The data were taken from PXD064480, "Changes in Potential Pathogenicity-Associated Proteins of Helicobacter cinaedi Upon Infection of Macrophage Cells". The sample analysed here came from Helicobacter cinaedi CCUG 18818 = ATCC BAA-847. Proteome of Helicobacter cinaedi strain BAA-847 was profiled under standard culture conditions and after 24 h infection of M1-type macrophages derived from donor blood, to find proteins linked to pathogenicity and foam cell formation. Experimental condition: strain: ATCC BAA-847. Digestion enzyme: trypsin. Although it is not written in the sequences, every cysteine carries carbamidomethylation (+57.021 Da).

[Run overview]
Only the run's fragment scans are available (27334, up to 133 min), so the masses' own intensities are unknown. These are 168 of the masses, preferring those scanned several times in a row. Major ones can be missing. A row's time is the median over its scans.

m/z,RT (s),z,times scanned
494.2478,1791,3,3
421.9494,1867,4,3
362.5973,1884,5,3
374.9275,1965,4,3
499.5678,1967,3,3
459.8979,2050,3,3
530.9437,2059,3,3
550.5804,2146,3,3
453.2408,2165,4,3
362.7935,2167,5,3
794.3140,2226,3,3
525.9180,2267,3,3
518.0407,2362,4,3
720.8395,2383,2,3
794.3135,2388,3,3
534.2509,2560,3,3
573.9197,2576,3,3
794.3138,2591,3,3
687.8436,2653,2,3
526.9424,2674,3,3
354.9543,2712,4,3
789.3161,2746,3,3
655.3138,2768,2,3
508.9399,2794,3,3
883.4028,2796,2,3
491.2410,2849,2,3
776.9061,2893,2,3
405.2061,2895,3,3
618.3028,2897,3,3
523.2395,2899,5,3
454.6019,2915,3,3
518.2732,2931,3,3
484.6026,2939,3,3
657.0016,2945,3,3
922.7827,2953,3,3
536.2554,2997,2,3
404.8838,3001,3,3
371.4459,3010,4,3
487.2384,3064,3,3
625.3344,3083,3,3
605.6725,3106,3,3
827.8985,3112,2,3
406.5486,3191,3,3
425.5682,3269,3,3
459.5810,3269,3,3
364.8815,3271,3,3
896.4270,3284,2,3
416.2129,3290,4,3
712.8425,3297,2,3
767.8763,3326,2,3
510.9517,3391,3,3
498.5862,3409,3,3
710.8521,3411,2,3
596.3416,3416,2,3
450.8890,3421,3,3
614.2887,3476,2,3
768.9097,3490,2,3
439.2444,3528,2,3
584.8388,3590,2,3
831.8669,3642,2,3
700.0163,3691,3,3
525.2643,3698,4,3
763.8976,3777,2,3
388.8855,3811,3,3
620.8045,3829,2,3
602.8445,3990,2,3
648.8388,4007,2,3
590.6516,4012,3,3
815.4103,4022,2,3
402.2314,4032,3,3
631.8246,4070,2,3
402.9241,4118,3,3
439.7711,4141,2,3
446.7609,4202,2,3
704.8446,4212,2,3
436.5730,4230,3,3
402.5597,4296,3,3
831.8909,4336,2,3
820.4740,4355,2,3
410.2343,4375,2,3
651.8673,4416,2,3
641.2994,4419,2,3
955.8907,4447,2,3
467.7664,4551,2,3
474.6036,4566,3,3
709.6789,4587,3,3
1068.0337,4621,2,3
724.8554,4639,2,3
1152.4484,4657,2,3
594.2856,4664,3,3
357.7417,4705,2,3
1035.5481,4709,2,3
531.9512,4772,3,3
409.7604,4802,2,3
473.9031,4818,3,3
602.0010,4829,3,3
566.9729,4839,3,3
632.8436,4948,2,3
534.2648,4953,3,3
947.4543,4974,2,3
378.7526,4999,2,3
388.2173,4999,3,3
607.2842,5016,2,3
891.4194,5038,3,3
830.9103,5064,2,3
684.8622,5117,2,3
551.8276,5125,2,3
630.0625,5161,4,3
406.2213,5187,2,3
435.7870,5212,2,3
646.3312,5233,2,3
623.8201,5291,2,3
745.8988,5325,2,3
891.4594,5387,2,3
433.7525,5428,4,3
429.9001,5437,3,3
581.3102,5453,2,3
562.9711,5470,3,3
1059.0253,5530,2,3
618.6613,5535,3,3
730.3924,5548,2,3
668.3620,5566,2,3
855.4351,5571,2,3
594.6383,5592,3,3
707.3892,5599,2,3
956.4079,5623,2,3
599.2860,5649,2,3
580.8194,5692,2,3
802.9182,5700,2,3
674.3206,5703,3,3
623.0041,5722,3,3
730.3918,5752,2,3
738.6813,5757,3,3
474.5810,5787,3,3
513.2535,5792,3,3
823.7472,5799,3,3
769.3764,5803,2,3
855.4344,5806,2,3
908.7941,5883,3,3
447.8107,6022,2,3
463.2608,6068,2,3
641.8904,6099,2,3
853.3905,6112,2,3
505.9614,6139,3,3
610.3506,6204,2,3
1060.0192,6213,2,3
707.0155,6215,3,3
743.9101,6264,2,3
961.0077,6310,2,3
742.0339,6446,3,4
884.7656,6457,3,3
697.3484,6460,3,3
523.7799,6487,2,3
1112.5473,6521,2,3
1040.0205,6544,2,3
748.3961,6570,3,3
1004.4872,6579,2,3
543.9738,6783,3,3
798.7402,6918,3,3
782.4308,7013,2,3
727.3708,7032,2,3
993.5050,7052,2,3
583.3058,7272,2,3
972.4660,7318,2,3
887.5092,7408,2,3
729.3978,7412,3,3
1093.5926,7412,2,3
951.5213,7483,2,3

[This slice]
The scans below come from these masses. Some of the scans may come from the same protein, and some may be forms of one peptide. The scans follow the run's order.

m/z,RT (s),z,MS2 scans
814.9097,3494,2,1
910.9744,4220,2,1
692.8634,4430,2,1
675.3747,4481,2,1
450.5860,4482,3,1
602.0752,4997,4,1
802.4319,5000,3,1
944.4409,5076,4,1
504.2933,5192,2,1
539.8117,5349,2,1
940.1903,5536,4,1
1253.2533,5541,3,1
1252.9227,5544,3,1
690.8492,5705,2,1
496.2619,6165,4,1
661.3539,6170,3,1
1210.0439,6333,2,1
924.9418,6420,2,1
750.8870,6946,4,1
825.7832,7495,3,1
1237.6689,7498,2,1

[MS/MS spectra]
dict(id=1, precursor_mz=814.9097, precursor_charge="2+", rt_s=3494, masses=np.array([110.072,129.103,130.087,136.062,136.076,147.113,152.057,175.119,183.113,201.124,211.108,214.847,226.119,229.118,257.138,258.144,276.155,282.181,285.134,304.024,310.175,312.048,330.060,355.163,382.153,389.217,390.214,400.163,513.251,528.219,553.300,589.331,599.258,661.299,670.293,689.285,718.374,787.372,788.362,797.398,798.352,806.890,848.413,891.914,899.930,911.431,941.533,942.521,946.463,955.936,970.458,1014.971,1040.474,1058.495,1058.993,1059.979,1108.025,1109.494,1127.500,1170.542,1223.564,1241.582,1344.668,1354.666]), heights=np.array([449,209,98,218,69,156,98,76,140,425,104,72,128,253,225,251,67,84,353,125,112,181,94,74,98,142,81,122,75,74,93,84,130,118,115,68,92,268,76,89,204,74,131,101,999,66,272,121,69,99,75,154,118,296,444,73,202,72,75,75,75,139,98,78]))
Matches:
1. HFDQAAQIESLNQK (99%)
Protein: Cell shape-determining protein MreC (mreC, A0AAI8QI66)
Identified fragments: 110.072 imm H, 129.103 y1-18, 130.087 y1-17, 147.113 y1, 257.138 a2, 258.144 y2-17, 285.134 b2, 382.153 b3-18, 389.217 y3, 400.163 b3, 528.219 b4, 589.331 y5, 599.258 b5, 670.293 b6, 718.374 y6, 798.352 b7, 911.431 b8, 1040.474 b9, 1109.494 b10-18, 1127.500 b10, 1223.564 b11-17, 1344.668 y12

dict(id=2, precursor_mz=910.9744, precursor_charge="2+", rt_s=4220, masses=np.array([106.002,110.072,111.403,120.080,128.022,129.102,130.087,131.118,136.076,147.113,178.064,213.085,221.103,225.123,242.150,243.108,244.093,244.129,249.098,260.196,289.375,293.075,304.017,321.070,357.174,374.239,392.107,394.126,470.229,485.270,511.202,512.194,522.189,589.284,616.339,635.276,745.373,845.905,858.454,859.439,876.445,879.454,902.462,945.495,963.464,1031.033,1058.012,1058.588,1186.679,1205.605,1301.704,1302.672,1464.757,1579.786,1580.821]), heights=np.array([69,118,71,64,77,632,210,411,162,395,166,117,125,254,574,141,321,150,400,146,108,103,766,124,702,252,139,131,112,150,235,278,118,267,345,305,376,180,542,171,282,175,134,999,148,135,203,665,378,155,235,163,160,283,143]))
Matches:
1. LQDYDKLSLENQNLK (99%)
Protein: Cell shape-determining protein MreC (mreC, A0AAI8QI66)
Identified fragments: 129.102 y1-18, 130.087 y1-17, 136.076 imm Y, 147.113 y1, 225.123 b2-17, 242.150 b2, 243.108 NQ internal, 244.093 QD internal, 244.129 DK internal, 260.196 y2, 357.174 b3, 374.239 y3, 394.126 DYD internal, 485.270 y4-17, 616.339 y5, 635.276 b5, 745.373 y6, 845.905 y14-17^2, 858.454 y7, 876.445 b7, 902.462 parent-17^2, 945.495 y8, 963.464 b8, 1058.588 y9, 1186.679 y10, 1205.605 b10, 1301.704 y11, 1464.757 y12, 1579.786 y13

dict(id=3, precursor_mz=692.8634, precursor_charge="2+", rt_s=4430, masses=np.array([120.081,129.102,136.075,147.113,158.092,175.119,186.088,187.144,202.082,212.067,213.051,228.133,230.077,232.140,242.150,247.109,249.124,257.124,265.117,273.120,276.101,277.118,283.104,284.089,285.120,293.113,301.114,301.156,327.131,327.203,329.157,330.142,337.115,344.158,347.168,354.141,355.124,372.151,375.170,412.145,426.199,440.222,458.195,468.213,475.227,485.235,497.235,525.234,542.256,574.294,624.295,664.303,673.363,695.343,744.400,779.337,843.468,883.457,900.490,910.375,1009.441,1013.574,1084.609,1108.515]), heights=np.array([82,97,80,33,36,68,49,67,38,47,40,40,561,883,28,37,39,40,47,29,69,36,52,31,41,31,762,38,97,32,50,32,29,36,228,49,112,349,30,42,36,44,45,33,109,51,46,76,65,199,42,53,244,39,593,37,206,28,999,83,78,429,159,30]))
Matches:
1. DNAALGVAVVQN[Deamidated]GR (98%)
Protein: Cell shape-determining protein MreC (mreC, A0AAI8QI66)
Identified fragments: 158.092 y1-17, 175.119 y1, 186.088 NA internal, 202.082 a2, 212.067 b2-18, 213.051 b2-17, 228.133 VQ internal, 230.077 b2, 232.140 y2, 242.150 ALG internal, 257.124 NAA internal, 273.120 a3, 283.104 b3-18, 284.089 b3-17, 301.114 b3, 327.203 VVQ internal, 329.157 y3-18, 330.142 y3-17, 344.158 a4, 347.168 y3, 354.141 b4-18, 355.124 b4-17, 372.151 b4, 458.195 y4-17, 468.213 b5-17, 475.227 y4, 485.235 b5, 525.234 b6-17, 542.256 b6, 574.294 y5, 624.295 b7-17, 673.363 y6, 744.400 y7, 843.468 y8, 883.457 y9-17, 900.490 y9, 1013.574 y10, 1084.609 y11

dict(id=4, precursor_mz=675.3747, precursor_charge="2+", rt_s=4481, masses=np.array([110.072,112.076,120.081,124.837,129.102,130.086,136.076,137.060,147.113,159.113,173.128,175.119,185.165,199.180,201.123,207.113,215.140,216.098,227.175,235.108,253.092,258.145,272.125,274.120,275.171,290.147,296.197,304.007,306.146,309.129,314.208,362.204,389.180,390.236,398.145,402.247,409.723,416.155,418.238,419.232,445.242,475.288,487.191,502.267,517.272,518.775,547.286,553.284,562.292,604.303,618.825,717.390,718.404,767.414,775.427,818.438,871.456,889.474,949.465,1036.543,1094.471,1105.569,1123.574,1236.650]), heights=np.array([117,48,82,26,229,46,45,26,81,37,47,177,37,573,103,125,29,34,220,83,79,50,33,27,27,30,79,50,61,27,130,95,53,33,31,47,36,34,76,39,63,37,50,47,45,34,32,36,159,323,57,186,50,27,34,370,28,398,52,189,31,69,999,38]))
Matches:
1. IISFATLGEKDR (99%)
Protein: Cell shape-determining protein MreC (mreC, A0AAI8QI66)
Identified fragments: 120.081 imm F, 173.128 IS-28 internal, 175.119 y1, 199.180 a2, 201.123 IS internal, 207.113 SF-28 internal, 215.140 TL internal, 227.175 b2, 235.108 SF internal, 258.145 EK internal, 290.147 y2, 296.197 b3-18, 306.146 SFA internal, 314.208 b3, 409.723 y7^2, 418.238 y3, 419.232 ISFA internal, 445.242 y8^2, 518.775 y9^2, 547.286 y4, 553.284 y10-18^2, 562.292 y10^2, 604.303 y5, 717.390 y6, 818.438 y7, 871.456 y8-18, 889.474 y8, 1036.543 y9, 1105.569 y10-18, 1123.574 y10, 1236.650 y11

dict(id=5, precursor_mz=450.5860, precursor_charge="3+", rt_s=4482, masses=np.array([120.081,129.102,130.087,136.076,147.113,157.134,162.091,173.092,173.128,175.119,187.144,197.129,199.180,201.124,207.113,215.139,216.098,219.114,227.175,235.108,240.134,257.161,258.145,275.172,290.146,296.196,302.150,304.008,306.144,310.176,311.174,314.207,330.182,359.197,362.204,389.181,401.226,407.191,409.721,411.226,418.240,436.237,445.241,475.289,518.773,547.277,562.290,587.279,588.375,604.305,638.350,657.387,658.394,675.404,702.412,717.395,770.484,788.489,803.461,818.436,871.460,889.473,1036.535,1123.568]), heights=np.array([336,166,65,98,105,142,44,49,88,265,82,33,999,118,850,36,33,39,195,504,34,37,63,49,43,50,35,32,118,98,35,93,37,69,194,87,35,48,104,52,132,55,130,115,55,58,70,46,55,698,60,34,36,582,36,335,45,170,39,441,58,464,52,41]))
Same neutral mass as scan 4, in a different charge state and at about the same time. Recurring here: that scan's y7, y7^2, y8, y8^2, y9, y9^2, y10 and y10^2.
Matches:
1. IISFATLGEKDR (99%)
Protein: Cell shape-determining protein MreC (mreC, A0AAI8QI66)
Identified fragments: 120.081 imm F, 173.092 AT internal, 173.128 IS-28 internal, 175.119 y1, 187.144 TL-28 internal, 197.129 TL-18 internal, 199.180 a2, 201.124 IS internal, 207.113 SF-28 internal, 215.139 TL internal, 219.114 FA internal, 227.175 b2, 235.108 SF internal, 240.134 EK-18 internal, 258.145 EK internal, 290.146 y2, 296.196 b3-18, 306.144 SFA internal, 314.207 b3, 359.197 y6^2, 407.191 SFAT internal, 409.721 y7^2, 418.240 y3, 436.237 y8-18^2, 445.241 y8^2, 518.773 y9^2, 562.290 y10^2, 587.279 y5-17, 604.305 y5, 717.395 y6, 803.461 b8, 818.436 y7, 871.460 y8-18, 889.473 y8, 1036.535 y9, 1123.568 y10

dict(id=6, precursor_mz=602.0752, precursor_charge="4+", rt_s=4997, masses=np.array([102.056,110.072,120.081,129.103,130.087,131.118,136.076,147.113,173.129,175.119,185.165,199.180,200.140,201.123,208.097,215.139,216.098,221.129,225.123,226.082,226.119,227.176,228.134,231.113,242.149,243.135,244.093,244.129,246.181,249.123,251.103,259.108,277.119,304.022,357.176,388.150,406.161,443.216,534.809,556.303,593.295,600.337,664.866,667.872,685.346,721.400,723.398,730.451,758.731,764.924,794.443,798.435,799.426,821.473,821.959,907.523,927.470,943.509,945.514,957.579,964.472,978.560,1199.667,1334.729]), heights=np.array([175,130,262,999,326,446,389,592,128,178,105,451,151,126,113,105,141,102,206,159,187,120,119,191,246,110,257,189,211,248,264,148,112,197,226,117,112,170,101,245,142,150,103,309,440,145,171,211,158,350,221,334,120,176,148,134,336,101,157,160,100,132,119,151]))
Matches:
1. LQDYDKLSLENQNLKNELVK with an M+1 precursor (99%)
Protein: Cell shape-determining protein MreC (mreC, A0AAI8QI66)
Identified fragments: 102.056 imm E, 129.103 y1-18, 130.087 y1-17, 136.076 imm Y, 147.113 y1, 225.123 b2-17, 242.149 b2, 246.181 y2, 357.176 b3, 534.809 y9-17^2, 600.337 y10^2, 664.866 y11^2, 721.400 y12^2, 730.451 y6, 764.924 y13^2, 821.473 y14^2, 957.579 y8, 1199.667 y10

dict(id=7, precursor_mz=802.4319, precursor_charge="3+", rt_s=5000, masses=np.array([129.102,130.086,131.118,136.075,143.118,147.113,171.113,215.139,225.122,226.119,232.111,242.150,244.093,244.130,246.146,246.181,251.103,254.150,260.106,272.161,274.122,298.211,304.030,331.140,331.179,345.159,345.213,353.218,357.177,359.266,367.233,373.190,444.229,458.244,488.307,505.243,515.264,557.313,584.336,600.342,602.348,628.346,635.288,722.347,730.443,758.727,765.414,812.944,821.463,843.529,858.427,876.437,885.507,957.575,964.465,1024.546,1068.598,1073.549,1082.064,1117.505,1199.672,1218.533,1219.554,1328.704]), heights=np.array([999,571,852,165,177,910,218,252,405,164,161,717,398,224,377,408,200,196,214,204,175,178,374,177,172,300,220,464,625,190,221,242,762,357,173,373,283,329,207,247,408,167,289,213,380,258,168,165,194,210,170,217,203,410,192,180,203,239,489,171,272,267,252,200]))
Matches:
1. LQDYDKLSLENQNLKNELVK with an M+1 precursor (99%)
Protein: Cell shape-determining protein MreC (mreC, A0AAI8QI66)
Identified fragments: 129.102 y1-18, 130.086 y1-17, 136.075 imm Y, 147.113 y1, 225.122 b2-17, 242.150 b2, 244.093 QD internal, 244.130 DK internal, 246.181 y2, 357.177 b3, 359.266 y3, 488.307 y4, 584.336 y5-18, 600.342 y10^2, 602.348 y5, 730.443 y6, 812.944 y14-17^2, 821.463 y14^2, 843.529 y7, 858.427 b7-18, 876.437 b7, 885.507 y15^2, 957.575 y8, 1024.546 y17^2, 1068.598 y9-17, 1073.549 y18-17^2, 1082.064 y18^2, 1199.672 y10, 1328.704 y11

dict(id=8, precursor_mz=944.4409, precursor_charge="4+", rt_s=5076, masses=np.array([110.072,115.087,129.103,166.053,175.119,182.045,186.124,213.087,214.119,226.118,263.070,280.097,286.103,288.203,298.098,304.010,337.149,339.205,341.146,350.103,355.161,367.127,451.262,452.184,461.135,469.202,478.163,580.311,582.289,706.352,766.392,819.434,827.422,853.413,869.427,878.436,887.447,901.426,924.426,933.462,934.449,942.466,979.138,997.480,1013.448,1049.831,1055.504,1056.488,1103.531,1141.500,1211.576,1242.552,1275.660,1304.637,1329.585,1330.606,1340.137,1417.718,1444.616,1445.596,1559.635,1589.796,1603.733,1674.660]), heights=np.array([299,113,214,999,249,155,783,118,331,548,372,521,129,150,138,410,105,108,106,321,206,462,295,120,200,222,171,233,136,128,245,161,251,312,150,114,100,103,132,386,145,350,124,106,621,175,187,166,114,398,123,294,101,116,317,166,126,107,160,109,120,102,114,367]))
Matches:
1. ETPQLHLLQDEIHSNQPQDSQKEPQENIESNM[Oxidation] with an M+2 precursor (85%)
Protein: Cell shape-determining protein MreC (mreC, A0AAI8QI66)
Identified fragments: 110.072 imm H, 166.053 y1, 213.087 b2-18, 263.070 y2-17, 280.097 y2, 337.149 EPQ-18 internal, 339.205 PQL internal, 341.146 PQD internal, 350.103 y3-17, 355.161 EPQ internal, 367.127 y3, 469.202 QPQD internal, 478.163 y4-18, 582.289 PQENI internal, 706.352 b6, 819.434 b7, 869.427 b15-18^2, 878.436 b15^2, 933.462 b16-18^2, 942.466 b16^2, 1013.448 y9-64, 1055.504 b27^3, 1103.531 b19-18^2, 1211.576 b21-17^2, 1304.637 b11, 1340.137 b23-17^2, 1417.718 b12

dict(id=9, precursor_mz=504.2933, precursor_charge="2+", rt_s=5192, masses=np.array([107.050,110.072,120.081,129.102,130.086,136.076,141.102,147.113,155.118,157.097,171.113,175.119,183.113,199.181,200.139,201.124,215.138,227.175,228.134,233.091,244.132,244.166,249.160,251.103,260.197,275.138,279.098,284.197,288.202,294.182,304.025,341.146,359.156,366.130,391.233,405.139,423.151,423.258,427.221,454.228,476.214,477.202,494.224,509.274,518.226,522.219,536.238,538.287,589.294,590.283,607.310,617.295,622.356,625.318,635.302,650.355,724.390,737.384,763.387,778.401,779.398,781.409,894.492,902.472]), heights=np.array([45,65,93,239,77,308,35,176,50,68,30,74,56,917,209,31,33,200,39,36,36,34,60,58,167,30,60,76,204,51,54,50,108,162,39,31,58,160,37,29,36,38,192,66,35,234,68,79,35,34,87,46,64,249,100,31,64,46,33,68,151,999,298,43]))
Matches:
1. ILGVSDYIK (99%)
Protein: Cell shape-determining protein MreC (mreC, A0AAI8QI66)
Identified fragments: 129.102 y1-18, 130.086 y1-17, 136.076 imm Y, 147.113 y1, 157.097 GV internal, 171.113 LG internal, 199.181 a2, 227.175 b2, 251.103 DY-28 internal, 260.197 y2, 279.098 DY internal, 284.197 b3, 359.156 GVSD internal, 366.130 SDY internal, 423.258 y3, 538.287 y4, 607.310 y5-18, 625.318 y5, 724.390 y6, 781.409 y7, 894.492 y8

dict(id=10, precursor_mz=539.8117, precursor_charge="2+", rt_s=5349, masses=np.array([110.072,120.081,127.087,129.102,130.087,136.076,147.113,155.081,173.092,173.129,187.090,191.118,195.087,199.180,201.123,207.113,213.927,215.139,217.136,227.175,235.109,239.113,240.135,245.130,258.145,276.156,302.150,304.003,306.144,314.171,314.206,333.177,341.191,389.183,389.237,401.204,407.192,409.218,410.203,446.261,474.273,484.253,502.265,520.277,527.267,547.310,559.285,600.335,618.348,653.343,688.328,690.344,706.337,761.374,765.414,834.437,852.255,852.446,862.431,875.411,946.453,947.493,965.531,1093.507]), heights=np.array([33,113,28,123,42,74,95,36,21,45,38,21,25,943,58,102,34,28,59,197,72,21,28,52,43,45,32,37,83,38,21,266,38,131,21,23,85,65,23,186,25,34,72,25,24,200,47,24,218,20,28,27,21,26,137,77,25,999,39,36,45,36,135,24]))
Relative to scan 4, the neutral mass is about 271.13 Da lighter. Shared peaks include scan 4's b2 and b3. Shifted by that mass: scan 4's y3 to 147.113 (y1 here), y4 to 276.156 (y2 here), y5 to 333.177 (y3 here), y6 to 446.261 (y4 here), y7 to 547.310 (y5 here).
Matches:
1. IISFATLGEK (99%)
Protein: Cell shape-determining protein MreC (mreC, A0AAI8QI66)
Identified fragments: 120.081 imm F, 129.102 y1-18, 130.087 y1-17, 147.113 y1, 155.081 AT-18 internal, 173.092 AT internal, 173.129 IS-28 internal, 199.180 a2, 201.123 IS internal, 207.113 SF-28 internal, 215.139 TL internal, 227.175 b2, 235.109 SF internal, 258.145 y2-18, 276.156 y2, 306.144 SFA internal, 314.206 b3, 333.177 y3, 401.204 TLGE internal, 407.192 SFAT internal, 446.261 y4, 547.310 y5, 600.335 y6-18, 618.348 y6, 765.414 y7, 834.437 y8-18, 852.446 y8, 965.531 y9
Likely interfering peptide: QGALGPFANAYWGHK, 3+, precursor 539.60. Ions: 341.191 y3, 761.374 y6, 875.411 y7, 946.453 y8

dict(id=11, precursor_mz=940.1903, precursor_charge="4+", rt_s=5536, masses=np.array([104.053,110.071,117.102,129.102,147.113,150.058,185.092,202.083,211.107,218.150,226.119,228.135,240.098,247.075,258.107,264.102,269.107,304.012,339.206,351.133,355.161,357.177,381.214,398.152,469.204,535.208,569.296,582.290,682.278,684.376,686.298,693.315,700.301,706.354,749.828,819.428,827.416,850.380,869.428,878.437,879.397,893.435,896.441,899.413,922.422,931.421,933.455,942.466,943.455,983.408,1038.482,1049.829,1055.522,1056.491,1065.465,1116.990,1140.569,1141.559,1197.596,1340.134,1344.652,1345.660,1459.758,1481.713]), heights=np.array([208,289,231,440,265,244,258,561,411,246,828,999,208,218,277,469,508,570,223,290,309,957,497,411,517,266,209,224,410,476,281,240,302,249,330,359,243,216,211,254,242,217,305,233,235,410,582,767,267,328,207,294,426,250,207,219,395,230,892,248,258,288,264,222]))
Matches:
1. ETPQLHLLQDEIHSNQPQDSQKEPQENIESNM with an M+1 precursor (75%)
2. ETPQLHLLQDEIHSNQPQDSQKEPQEN[Deamidated]IESNM (10%)
Protein: Cell shape-determining protein MreC (mreC, A0AAI8QI66), if the peptide is right
Identified fragments under the best match: 104.053 imm M, 110.071 imm H, 150.058 y1, 247.075 y2-17, 264.102 y2, 351.133 y3, 355.161 EPQ internal, 357.177 LQD internal, 469.204 QPQD internal, 569.296 b5, 582.290 PQENI internal, 706.354 b6, 819.428 b7, 869.428 b15-18^2, 878.437 b15^2, 933.455 b16-18^2, 942.466 b16^2, 1340.134 b23-17^2

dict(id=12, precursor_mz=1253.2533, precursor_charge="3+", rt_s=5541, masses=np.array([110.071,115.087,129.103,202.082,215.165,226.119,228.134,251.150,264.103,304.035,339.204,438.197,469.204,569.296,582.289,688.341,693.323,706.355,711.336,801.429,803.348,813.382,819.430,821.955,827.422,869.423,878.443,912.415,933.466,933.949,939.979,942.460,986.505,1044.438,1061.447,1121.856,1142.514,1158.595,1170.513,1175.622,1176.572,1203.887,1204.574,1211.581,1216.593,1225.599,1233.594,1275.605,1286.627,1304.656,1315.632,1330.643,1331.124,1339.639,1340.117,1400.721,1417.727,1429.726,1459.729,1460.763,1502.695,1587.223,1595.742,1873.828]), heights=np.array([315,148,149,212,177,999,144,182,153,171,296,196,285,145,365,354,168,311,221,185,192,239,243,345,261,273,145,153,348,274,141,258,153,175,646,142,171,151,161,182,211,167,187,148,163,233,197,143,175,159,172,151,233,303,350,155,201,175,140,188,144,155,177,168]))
Matches:
1. ETPQLHLLQDEIHSNQPQDSQKEPQENIESNM with an M+1 precursor (90%)
Protein: Cell shape-determining protein MreC (mreC, A0AAI8QI66)
Identified fragments: 110.071 imm H, 202.082 SN internal, 226.119 PQ internal, 228.134 NI internal, 251.150 LH internal, 264.103 y2, 339.204 PQL internal, 438.197 b4-18, 469.204 QPQD internal, 569.296 b5, 582.289 PQENI internal, 688.341 b6-18, 706.355 b6, 711.336 PQENIE internal, 801.429 b7-18, 819.430 b7, 869.423 b15-18^2, 878.443 b15^2, 933.466 b16-18^2, 933.949 b16-17^2, 942.460 b16^2, 1044.438 y9-17, 1061.447 y9, 1158.595 b10-17, 1170.513 y20^2, 1175.622 b10, 1211.581 b21-17^2, 1275.605 b22-17^2, 1286.627 b11-18, 1304.656 b11, 1339.639 b23-18^2, 1340.117 b23-17^2, 1400.721 b12-17, 1417.727 b12, 1873.828 y16

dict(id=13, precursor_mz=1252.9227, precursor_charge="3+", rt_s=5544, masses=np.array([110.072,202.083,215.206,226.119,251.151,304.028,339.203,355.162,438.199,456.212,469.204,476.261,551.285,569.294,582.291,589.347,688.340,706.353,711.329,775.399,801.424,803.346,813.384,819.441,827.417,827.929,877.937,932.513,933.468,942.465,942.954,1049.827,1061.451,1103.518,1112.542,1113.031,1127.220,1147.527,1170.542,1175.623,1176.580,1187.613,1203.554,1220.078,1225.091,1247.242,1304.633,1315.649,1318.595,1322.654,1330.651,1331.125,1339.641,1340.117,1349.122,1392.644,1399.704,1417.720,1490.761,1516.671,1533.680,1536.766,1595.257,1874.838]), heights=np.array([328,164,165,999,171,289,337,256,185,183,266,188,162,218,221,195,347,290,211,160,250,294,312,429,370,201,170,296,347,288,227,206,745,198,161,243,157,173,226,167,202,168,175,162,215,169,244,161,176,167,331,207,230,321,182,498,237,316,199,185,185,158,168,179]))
Matches:
1. ETPQLHLLQDEIHSNQPQDSQKEPQENIESNM (90%)
Protein: Cell shape-determining protein MreC (mreC, A0AAI8QI66)
Identified fragments: 110.072 imm H, 202.083 SN internal, 226.119 PQ internal, 251.151 LH internal, 339.203 PQL internal, 355.162 EPQ internal, 438.199 b4-18, 456.212 b4, 469.204 QPQD internal, 476.261 PQLH internal, 551.285 b5-18, 569.294 b5, 582.291 PQENI internal, 589.347 PQLHL internal, 688.340 b6-18, 706.353 b6, 711.329 PQENIE internal, 801.424 b7-18, 819.441 b7, 932.513 b8, 933.468 b16-18^2, 942.465 b16^2, 1061.451 y9, 1103.518 b19-18^2, 1112.542 b19^2, 1147.527 b20-17^2, 1175.623 b10, 1220.078 b21^2, 1247.242 parent-17^3, 1304.633 b11, 1318.595 y11, 1339.641 b23-18^2, 1340.117 b23-17^2, 1399.704 b12-18, 1417.720 b12, 1516.671 y13-17, 1533.680 y13, 1536.766 b13-18

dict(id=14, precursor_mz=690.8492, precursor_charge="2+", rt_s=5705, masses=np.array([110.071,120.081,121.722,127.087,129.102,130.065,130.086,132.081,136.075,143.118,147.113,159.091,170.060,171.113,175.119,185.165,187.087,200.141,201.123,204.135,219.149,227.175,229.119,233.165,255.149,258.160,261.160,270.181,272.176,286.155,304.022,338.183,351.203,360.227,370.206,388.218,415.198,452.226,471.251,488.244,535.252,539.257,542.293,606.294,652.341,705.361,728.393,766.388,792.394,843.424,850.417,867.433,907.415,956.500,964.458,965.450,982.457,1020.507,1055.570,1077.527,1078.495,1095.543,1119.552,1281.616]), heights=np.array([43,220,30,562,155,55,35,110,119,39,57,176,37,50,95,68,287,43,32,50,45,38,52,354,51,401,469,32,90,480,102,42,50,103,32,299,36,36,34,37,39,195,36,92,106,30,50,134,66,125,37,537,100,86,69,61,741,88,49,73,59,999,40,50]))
Matches:
1. VWLDTNLSNYR (99%)
Protein: Cell shape-determining protein MreC (mreC, A0AAI8QI66)
Identified fragments: 136.075 imm Y, 159.091 imm W, 175.119 y1, 201.123 LS internal, 229.119 LD internal, 258.160 a2, 286.155 b2, 338.183 y2, 415.198 WLD internal, 452.226 y3, 539.257 y4, 652.341 y5, 766.388 y6, 867.433 y7, 964.458 y8-18, 982.457 y8, 1077.527 y9-18, 1095.543 y9, 1281.616 y10

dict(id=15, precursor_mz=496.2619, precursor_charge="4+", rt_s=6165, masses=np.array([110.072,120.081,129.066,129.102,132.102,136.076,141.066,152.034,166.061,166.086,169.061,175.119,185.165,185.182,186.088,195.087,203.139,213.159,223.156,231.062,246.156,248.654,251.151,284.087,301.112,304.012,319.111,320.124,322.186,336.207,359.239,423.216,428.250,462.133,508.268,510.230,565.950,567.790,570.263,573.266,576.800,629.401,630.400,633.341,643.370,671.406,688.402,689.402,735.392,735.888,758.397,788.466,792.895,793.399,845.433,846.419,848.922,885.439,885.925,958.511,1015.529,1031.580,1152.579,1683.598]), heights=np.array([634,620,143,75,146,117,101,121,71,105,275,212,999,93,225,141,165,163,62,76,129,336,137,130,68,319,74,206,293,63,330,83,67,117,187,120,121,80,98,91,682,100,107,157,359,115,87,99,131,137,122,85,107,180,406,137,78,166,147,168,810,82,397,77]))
Matches:
1. IVGQDGFIHGLSDFHLAR (99%)
Protein: Cell shape-determining protein MreC (mreC, A0AAI8QI66)
Identified fragments: 110.072 imm H, 120.081 imm F, 175.119 y1, 185.165 a2, 186.088 GQ internal, 195.087 HG internal, 213.159 b2, 223.156 IH-28 internal, 246.156 y2, 248.654 y4^2, 251.151 IH internal, 301.112 GQD internal, 320.124 DGF internal, 322.186 y5^2, 359.239 y3, 423.216 y7^2, 508.268 y9^2, 567.790 y10-18^2, 576.800 y10^2, 633.341 y11^2, 643.370 y5, 735.392 y13^2, 735.888 y13^2+i, 758.397 y6, 792.895 y14^2, 793.399 y14^2+i, 845.433 y7, 885.439 y16^2, 958.511 y8, 1015.529 y9, 1152.579 y10

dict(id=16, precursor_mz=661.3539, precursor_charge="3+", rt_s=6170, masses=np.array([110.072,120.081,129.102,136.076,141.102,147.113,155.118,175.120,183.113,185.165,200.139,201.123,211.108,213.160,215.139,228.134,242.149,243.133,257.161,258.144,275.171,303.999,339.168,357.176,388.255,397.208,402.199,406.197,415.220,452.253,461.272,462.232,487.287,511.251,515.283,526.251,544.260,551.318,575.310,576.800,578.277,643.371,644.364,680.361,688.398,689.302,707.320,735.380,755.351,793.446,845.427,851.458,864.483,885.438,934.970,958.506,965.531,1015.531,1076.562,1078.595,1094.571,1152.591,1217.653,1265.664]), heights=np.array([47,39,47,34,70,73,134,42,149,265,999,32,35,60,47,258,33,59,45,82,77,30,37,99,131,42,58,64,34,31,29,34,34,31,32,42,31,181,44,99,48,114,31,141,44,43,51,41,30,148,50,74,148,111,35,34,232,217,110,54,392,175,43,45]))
The same neutral mass as scan 15, at another charge and at about the same time. Recurring here: that scan's y5, y7, y8, y9, y10, y10^2, y13^2 and y16^2.
Matches:
1. IVGQDGFIHGLSDFHLAR (90%)
Protein: Cell shape-determining protein MreC (mreC, A0AAI8QI66)
Identified fragments: 110.072 imm H, 120.081 imm F, 175.120 y1, 185.165 a2, 213.160 b2, 258.144 GLS internal, 576.800 y10^2, 643.371 y5, 735.380 y13^2, 845.427 y7, 885.438 y16^2, 934.970 y17^2, 958.506 y8, 1015.531 y9, 1152.591 y10, 1265.664 y11

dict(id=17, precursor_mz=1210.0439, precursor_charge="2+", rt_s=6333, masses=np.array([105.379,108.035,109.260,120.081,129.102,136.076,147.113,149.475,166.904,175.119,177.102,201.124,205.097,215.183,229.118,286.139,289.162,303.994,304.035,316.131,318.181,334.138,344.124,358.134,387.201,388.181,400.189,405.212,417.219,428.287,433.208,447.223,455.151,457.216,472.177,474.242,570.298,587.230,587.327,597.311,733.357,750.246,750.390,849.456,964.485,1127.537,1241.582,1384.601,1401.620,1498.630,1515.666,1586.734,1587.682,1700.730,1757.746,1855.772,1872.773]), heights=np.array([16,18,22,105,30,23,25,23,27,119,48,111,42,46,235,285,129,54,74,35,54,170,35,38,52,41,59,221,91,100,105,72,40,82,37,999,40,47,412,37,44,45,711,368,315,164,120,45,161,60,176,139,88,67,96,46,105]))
Matches:
1. VEGFLN[Deamidated]GNANCNYDVYIGQNR with an M+1 precursor (90%)
Protein: Cell shape-determining protein MreC (mreC, A0AAI8QI66)
Identified fragments: 120.081 imm F, 136.076 imm Y, 175.119 y1, 177.102 GF-28 internal, 201.124 a2, 205.097 GF internal, 229.118 b2, 286.139 b3, 289.162 y2, 316.131 EGF-18 internal, 318.181 GFL internal, 334.138 EGF internal, 358.134 N[Deamidated]GNA internal, 400.189 y3-17, 405.212 a4, 417.219 y3, 433.208 b4, 447.223 EGFL internal, 457.216 y4-17, 474.242 y4, 570.298 y5-17, 587.327 y5, 733.357 y6-17, 750.390 y6, 849.456 y7, 964.485 y8, 1127.537 y9, 1241.582 y10, 1384.601 y11-17, 1401.620 y11, 1498.630 y12-17, 1515.666 y12, 1700.730 y14, 1757.746 y15, 1855.772 y16-17, 1872.773 y16

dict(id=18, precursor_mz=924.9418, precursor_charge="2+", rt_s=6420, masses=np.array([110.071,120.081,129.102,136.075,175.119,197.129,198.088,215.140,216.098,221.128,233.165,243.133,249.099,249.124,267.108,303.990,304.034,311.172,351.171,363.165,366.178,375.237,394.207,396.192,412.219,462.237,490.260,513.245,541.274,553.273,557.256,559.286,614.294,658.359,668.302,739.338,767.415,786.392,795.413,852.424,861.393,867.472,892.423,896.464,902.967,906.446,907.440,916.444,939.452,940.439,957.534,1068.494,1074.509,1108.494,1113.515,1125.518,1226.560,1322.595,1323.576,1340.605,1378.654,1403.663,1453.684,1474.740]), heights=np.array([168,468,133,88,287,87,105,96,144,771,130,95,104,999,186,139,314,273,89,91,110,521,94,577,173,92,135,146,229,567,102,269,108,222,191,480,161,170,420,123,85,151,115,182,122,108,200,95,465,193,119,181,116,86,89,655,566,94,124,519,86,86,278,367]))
Matches:
1. TFFLNTGESIADTYNR (99%)
Protein: Cell shape-determining protein MreC (mreC, A0AAI8QI66)
Identified fragments: 120.081 imm F, 136.075 imm Y, 175.119 y1, 198.088 NT-18 internal, 216.098 NT internal, 221.128 a2, 249.124 b2, 396.192 b3, 553.273 y4, 668.302 y5, 739.338 y6, 852.424 y7, 892.423 b8-18, 939.452 y8, 1068.494 y9, 1108.494 y10-17, 1125.518 y10, 1226.560 y11, 1322.595 y12-18, 1323.576 y12-17, 1340.605 y12, 1453.684 y13

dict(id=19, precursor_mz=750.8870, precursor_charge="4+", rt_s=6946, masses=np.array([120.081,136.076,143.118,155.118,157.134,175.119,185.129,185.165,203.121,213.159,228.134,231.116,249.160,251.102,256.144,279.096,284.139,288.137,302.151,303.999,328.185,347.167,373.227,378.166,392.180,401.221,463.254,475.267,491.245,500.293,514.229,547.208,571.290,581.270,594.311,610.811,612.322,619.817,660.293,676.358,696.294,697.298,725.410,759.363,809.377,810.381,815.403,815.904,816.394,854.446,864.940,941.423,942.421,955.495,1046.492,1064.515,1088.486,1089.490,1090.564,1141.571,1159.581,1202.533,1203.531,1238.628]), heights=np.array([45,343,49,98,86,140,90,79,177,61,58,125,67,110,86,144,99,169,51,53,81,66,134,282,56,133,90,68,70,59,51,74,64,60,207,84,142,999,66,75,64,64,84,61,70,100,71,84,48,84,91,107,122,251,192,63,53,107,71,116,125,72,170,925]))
Matches:
1. VMGIVSGSSGGNLLVDYIPWTEIHKGDR (99%)
Protein: Cell shape-determining protein MreC (mreC, A0AAI8QI66)
Identified fragments: 136.076 imm Y, 175.119 y1, 185.165 IV-28 internal, 203.121 a2, 213.159 IV internal, 228.134 NL internal, 231.116 b2, 251.102 DY-28 internal, 256.144 PW-28 internal, 279.096 DY internal, 284.139 PW internal, 288.137 b3, 302.151 MGI internal, 328.185 LVD internal, 347.167 y3, 373.227 a4, 378.166 VDY internal, 392.180 DYI internal, 401.221 b4, 475.267 y4, 500.293 b5, 514.229 PWTE internal, 571.290 y9^2, 594.311 y5-18, 610.811 y10-18^2, 612.322 y5, 619.817 y10^2, 676.358 y11^2, 725.410 y6, 815.403 y13^2, 815.904 y13^2+i, 854.446 y7, 864.940 y14^2, 955.495 y8, 1046.492 b12, 1141.571 y9, 1159.581 b13, 1238.628 y10

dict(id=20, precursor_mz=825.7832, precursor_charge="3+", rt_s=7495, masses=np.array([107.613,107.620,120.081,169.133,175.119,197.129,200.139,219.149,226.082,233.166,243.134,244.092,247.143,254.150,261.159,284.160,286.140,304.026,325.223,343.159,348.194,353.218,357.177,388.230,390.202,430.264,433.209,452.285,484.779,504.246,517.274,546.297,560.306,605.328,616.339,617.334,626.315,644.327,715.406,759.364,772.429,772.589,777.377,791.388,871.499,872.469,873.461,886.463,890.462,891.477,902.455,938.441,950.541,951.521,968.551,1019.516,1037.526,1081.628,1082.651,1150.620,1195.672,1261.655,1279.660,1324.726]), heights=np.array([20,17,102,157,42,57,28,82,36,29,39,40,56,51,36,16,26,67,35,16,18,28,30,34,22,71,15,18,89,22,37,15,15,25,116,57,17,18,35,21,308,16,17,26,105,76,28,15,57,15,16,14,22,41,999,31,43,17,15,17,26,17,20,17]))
Matches:
1. VFTSGLDGIFLENIPVGVVENVR with an M+1 precursor (99%)
Protein: Cell shape-determining protein MreC (mreC, A0AAI8QI66)
Identified fragments: 120.081 imm F, 169.133 PV-28 internal, 175.119 y1, 197.129 PV internal, 219.149 a2, 226.082 EN-18 internal, 233.166 IF-28 internal, 243.134 LE internal, 244.092 EN internal, 247.143 b2, 254.150 PVG internal, 261.159 IF internal, 286.140 GLD internal, 343.159 VEN internal, 348.194 b3, 353.218 PVGV internal, 357.177 LEN internal, 388.230 y3, 390.202 FLE internal, 433.209 DGIF internal, 452.285 PVGVV internal, 484.779 y9^2, 504.246 FLEN internal, 517.274 y4, 605.328 b6, 616.339 y5, 715.406 y6, 759.364 b8-18, 772.429 y7, 777.377 b8, 871.499 y8, 890.462 b9, 950.541 y9-18, 951.521 y9-17, 968.551 y9, 1019.516 b10-18, 1037.526 b10, 1081.628 y10, 1150.620 b11, 1195.672 y11, 1261.655 b12-18, 1279.660 b12, 1324.726 y12

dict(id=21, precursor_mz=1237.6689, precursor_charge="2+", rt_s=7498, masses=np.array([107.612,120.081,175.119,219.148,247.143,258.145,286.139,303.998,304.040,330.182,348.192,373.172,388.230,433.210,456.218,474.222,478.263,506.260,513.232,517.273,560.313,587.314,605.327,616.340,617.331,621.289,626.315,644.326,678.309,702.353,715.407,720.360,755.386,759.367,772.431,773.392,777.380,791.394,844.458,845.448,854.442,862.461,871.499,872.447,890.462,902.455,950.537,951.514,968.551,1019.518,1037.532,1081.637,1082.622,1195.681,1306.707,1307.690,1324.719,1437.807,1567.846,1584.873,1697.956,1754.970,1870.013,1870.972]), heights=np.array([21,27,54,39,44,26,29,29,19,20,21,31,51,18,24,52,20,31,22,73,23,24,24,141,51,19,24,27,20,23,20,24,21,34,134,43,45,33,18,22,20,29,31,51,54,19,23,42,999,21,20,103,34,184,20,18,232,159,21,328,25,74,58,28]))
Matches:
1. VFTSGLDGIFLENIPVGVVENVR (99%)
Protein: Cell shape-determining protein MreC (mreC, A0AAI8QI66)
Identified fragments: 120.081 imm F, 175.119 y1, 219.148 a2, 247.143 b2, 258.145 SGL internal, 286.139 GLD internal, 330.182 b3-18, 348.192 b3, 373.172 SGLD internal, 388.230 y3, 433.210 DGIF internal, 517.273 y4, 587.314 b6-18, 605.327 b6, 616.340 y5, 702.353 b7-18, 715.407 y6, 720.360 b7, 759.367 b8-18, 772.431 y7, 777.380 b8, 862.461 a9, 871.499 y8, 872.447 b9-18, 890.462 b9, 950.537 y9-18, 968.551 y9, 1019.518 b10-18, 1037.532 b10, 1081.637 y10, 1195.681 y11, 1306.707 y12-18, 1307.690 y12-17, 1324.719 y12, 1437.807 y13, 1567.846 y14-17, 1584.873 y14, 1697.956 y15, 1754.970 y16, 1870.013 y17

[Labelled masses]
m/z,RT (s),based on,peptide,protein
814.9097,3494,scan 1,HFDQAAQIESLNQK,mreC
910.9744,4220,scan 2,LQDYDKLSLENQNLK,mreC
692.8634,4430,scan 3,DNAALGVAVVQN[Deamidated]GR,mreC
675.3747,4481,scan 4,IISFATLGEKDR,mreC
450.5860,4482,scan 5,IISFATLGEKDR,mreC
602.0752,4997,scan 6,LQDYDKLSLENQNLKNELVK with an M+1 precursor,mreC
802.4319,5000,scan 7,LQDYDKLSLENQNLKNELVK with an M+1 precursor,mreC
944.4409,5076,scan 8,ETPQLHLLQDEIHSNQPQDSQKEPQENIESNM[Oxidation] with an M+2 precursor,mreC
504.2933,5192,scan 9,ILGVSDYIK,mreC
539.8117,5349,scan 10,IISFATLGEK,mreC
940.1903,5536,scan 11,ETPQLHLLQDEIHSNQPQDSQKEPQENIESNM with an M+1 precursor (uncertain),"mreC, if the peptide is right"
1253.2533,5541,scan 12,ETPQLHLLQDEIHSNQPQDSQKEPQENIESNM with an M+1 precursor,mreC
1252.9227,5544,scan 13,ETPQLHLLQDEIHSNQPQDSQKEPQENIESNM,mreC
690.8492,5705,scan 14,VWLDTNLSNYR,mreC
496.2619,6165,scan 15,IVGQDGFIHGLSDFHLAR,mreC
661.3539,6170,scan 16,IVGQDGFIHGLSDFHLAR,mreC
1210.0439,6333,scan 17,VEGFLN[Deamidated]GNANCNYDVYIGQNR with an M+1 precursor,mreC
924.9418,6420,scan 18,TFFLNTGESIADTYNR,mreC
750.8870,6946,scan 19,VMGIVSGSSGGNLLVDYIPWTEIHKGDR,mreC
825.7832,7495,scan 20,VFTSGLDGIFLENIPVGVVENVR with an M+1 precursor,mreC
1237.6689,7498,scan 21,VFTSGLDGIFLENIPVGVVENVR,mreC

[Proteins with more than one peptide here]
- Scans 1, 2, 3, 4, 5, 6, 7, 8, 9, 10, 12, 13, 14, 15, 16, 17, 18, 19, 20 and 21: 14 peptides of Cell shape-determining protein MreC (mreC, A0AAI8QI66). These scans cover residues 30-88, 92-132, 147-232 and 260-291 of its 291 residues. Scan 11 may belong here too.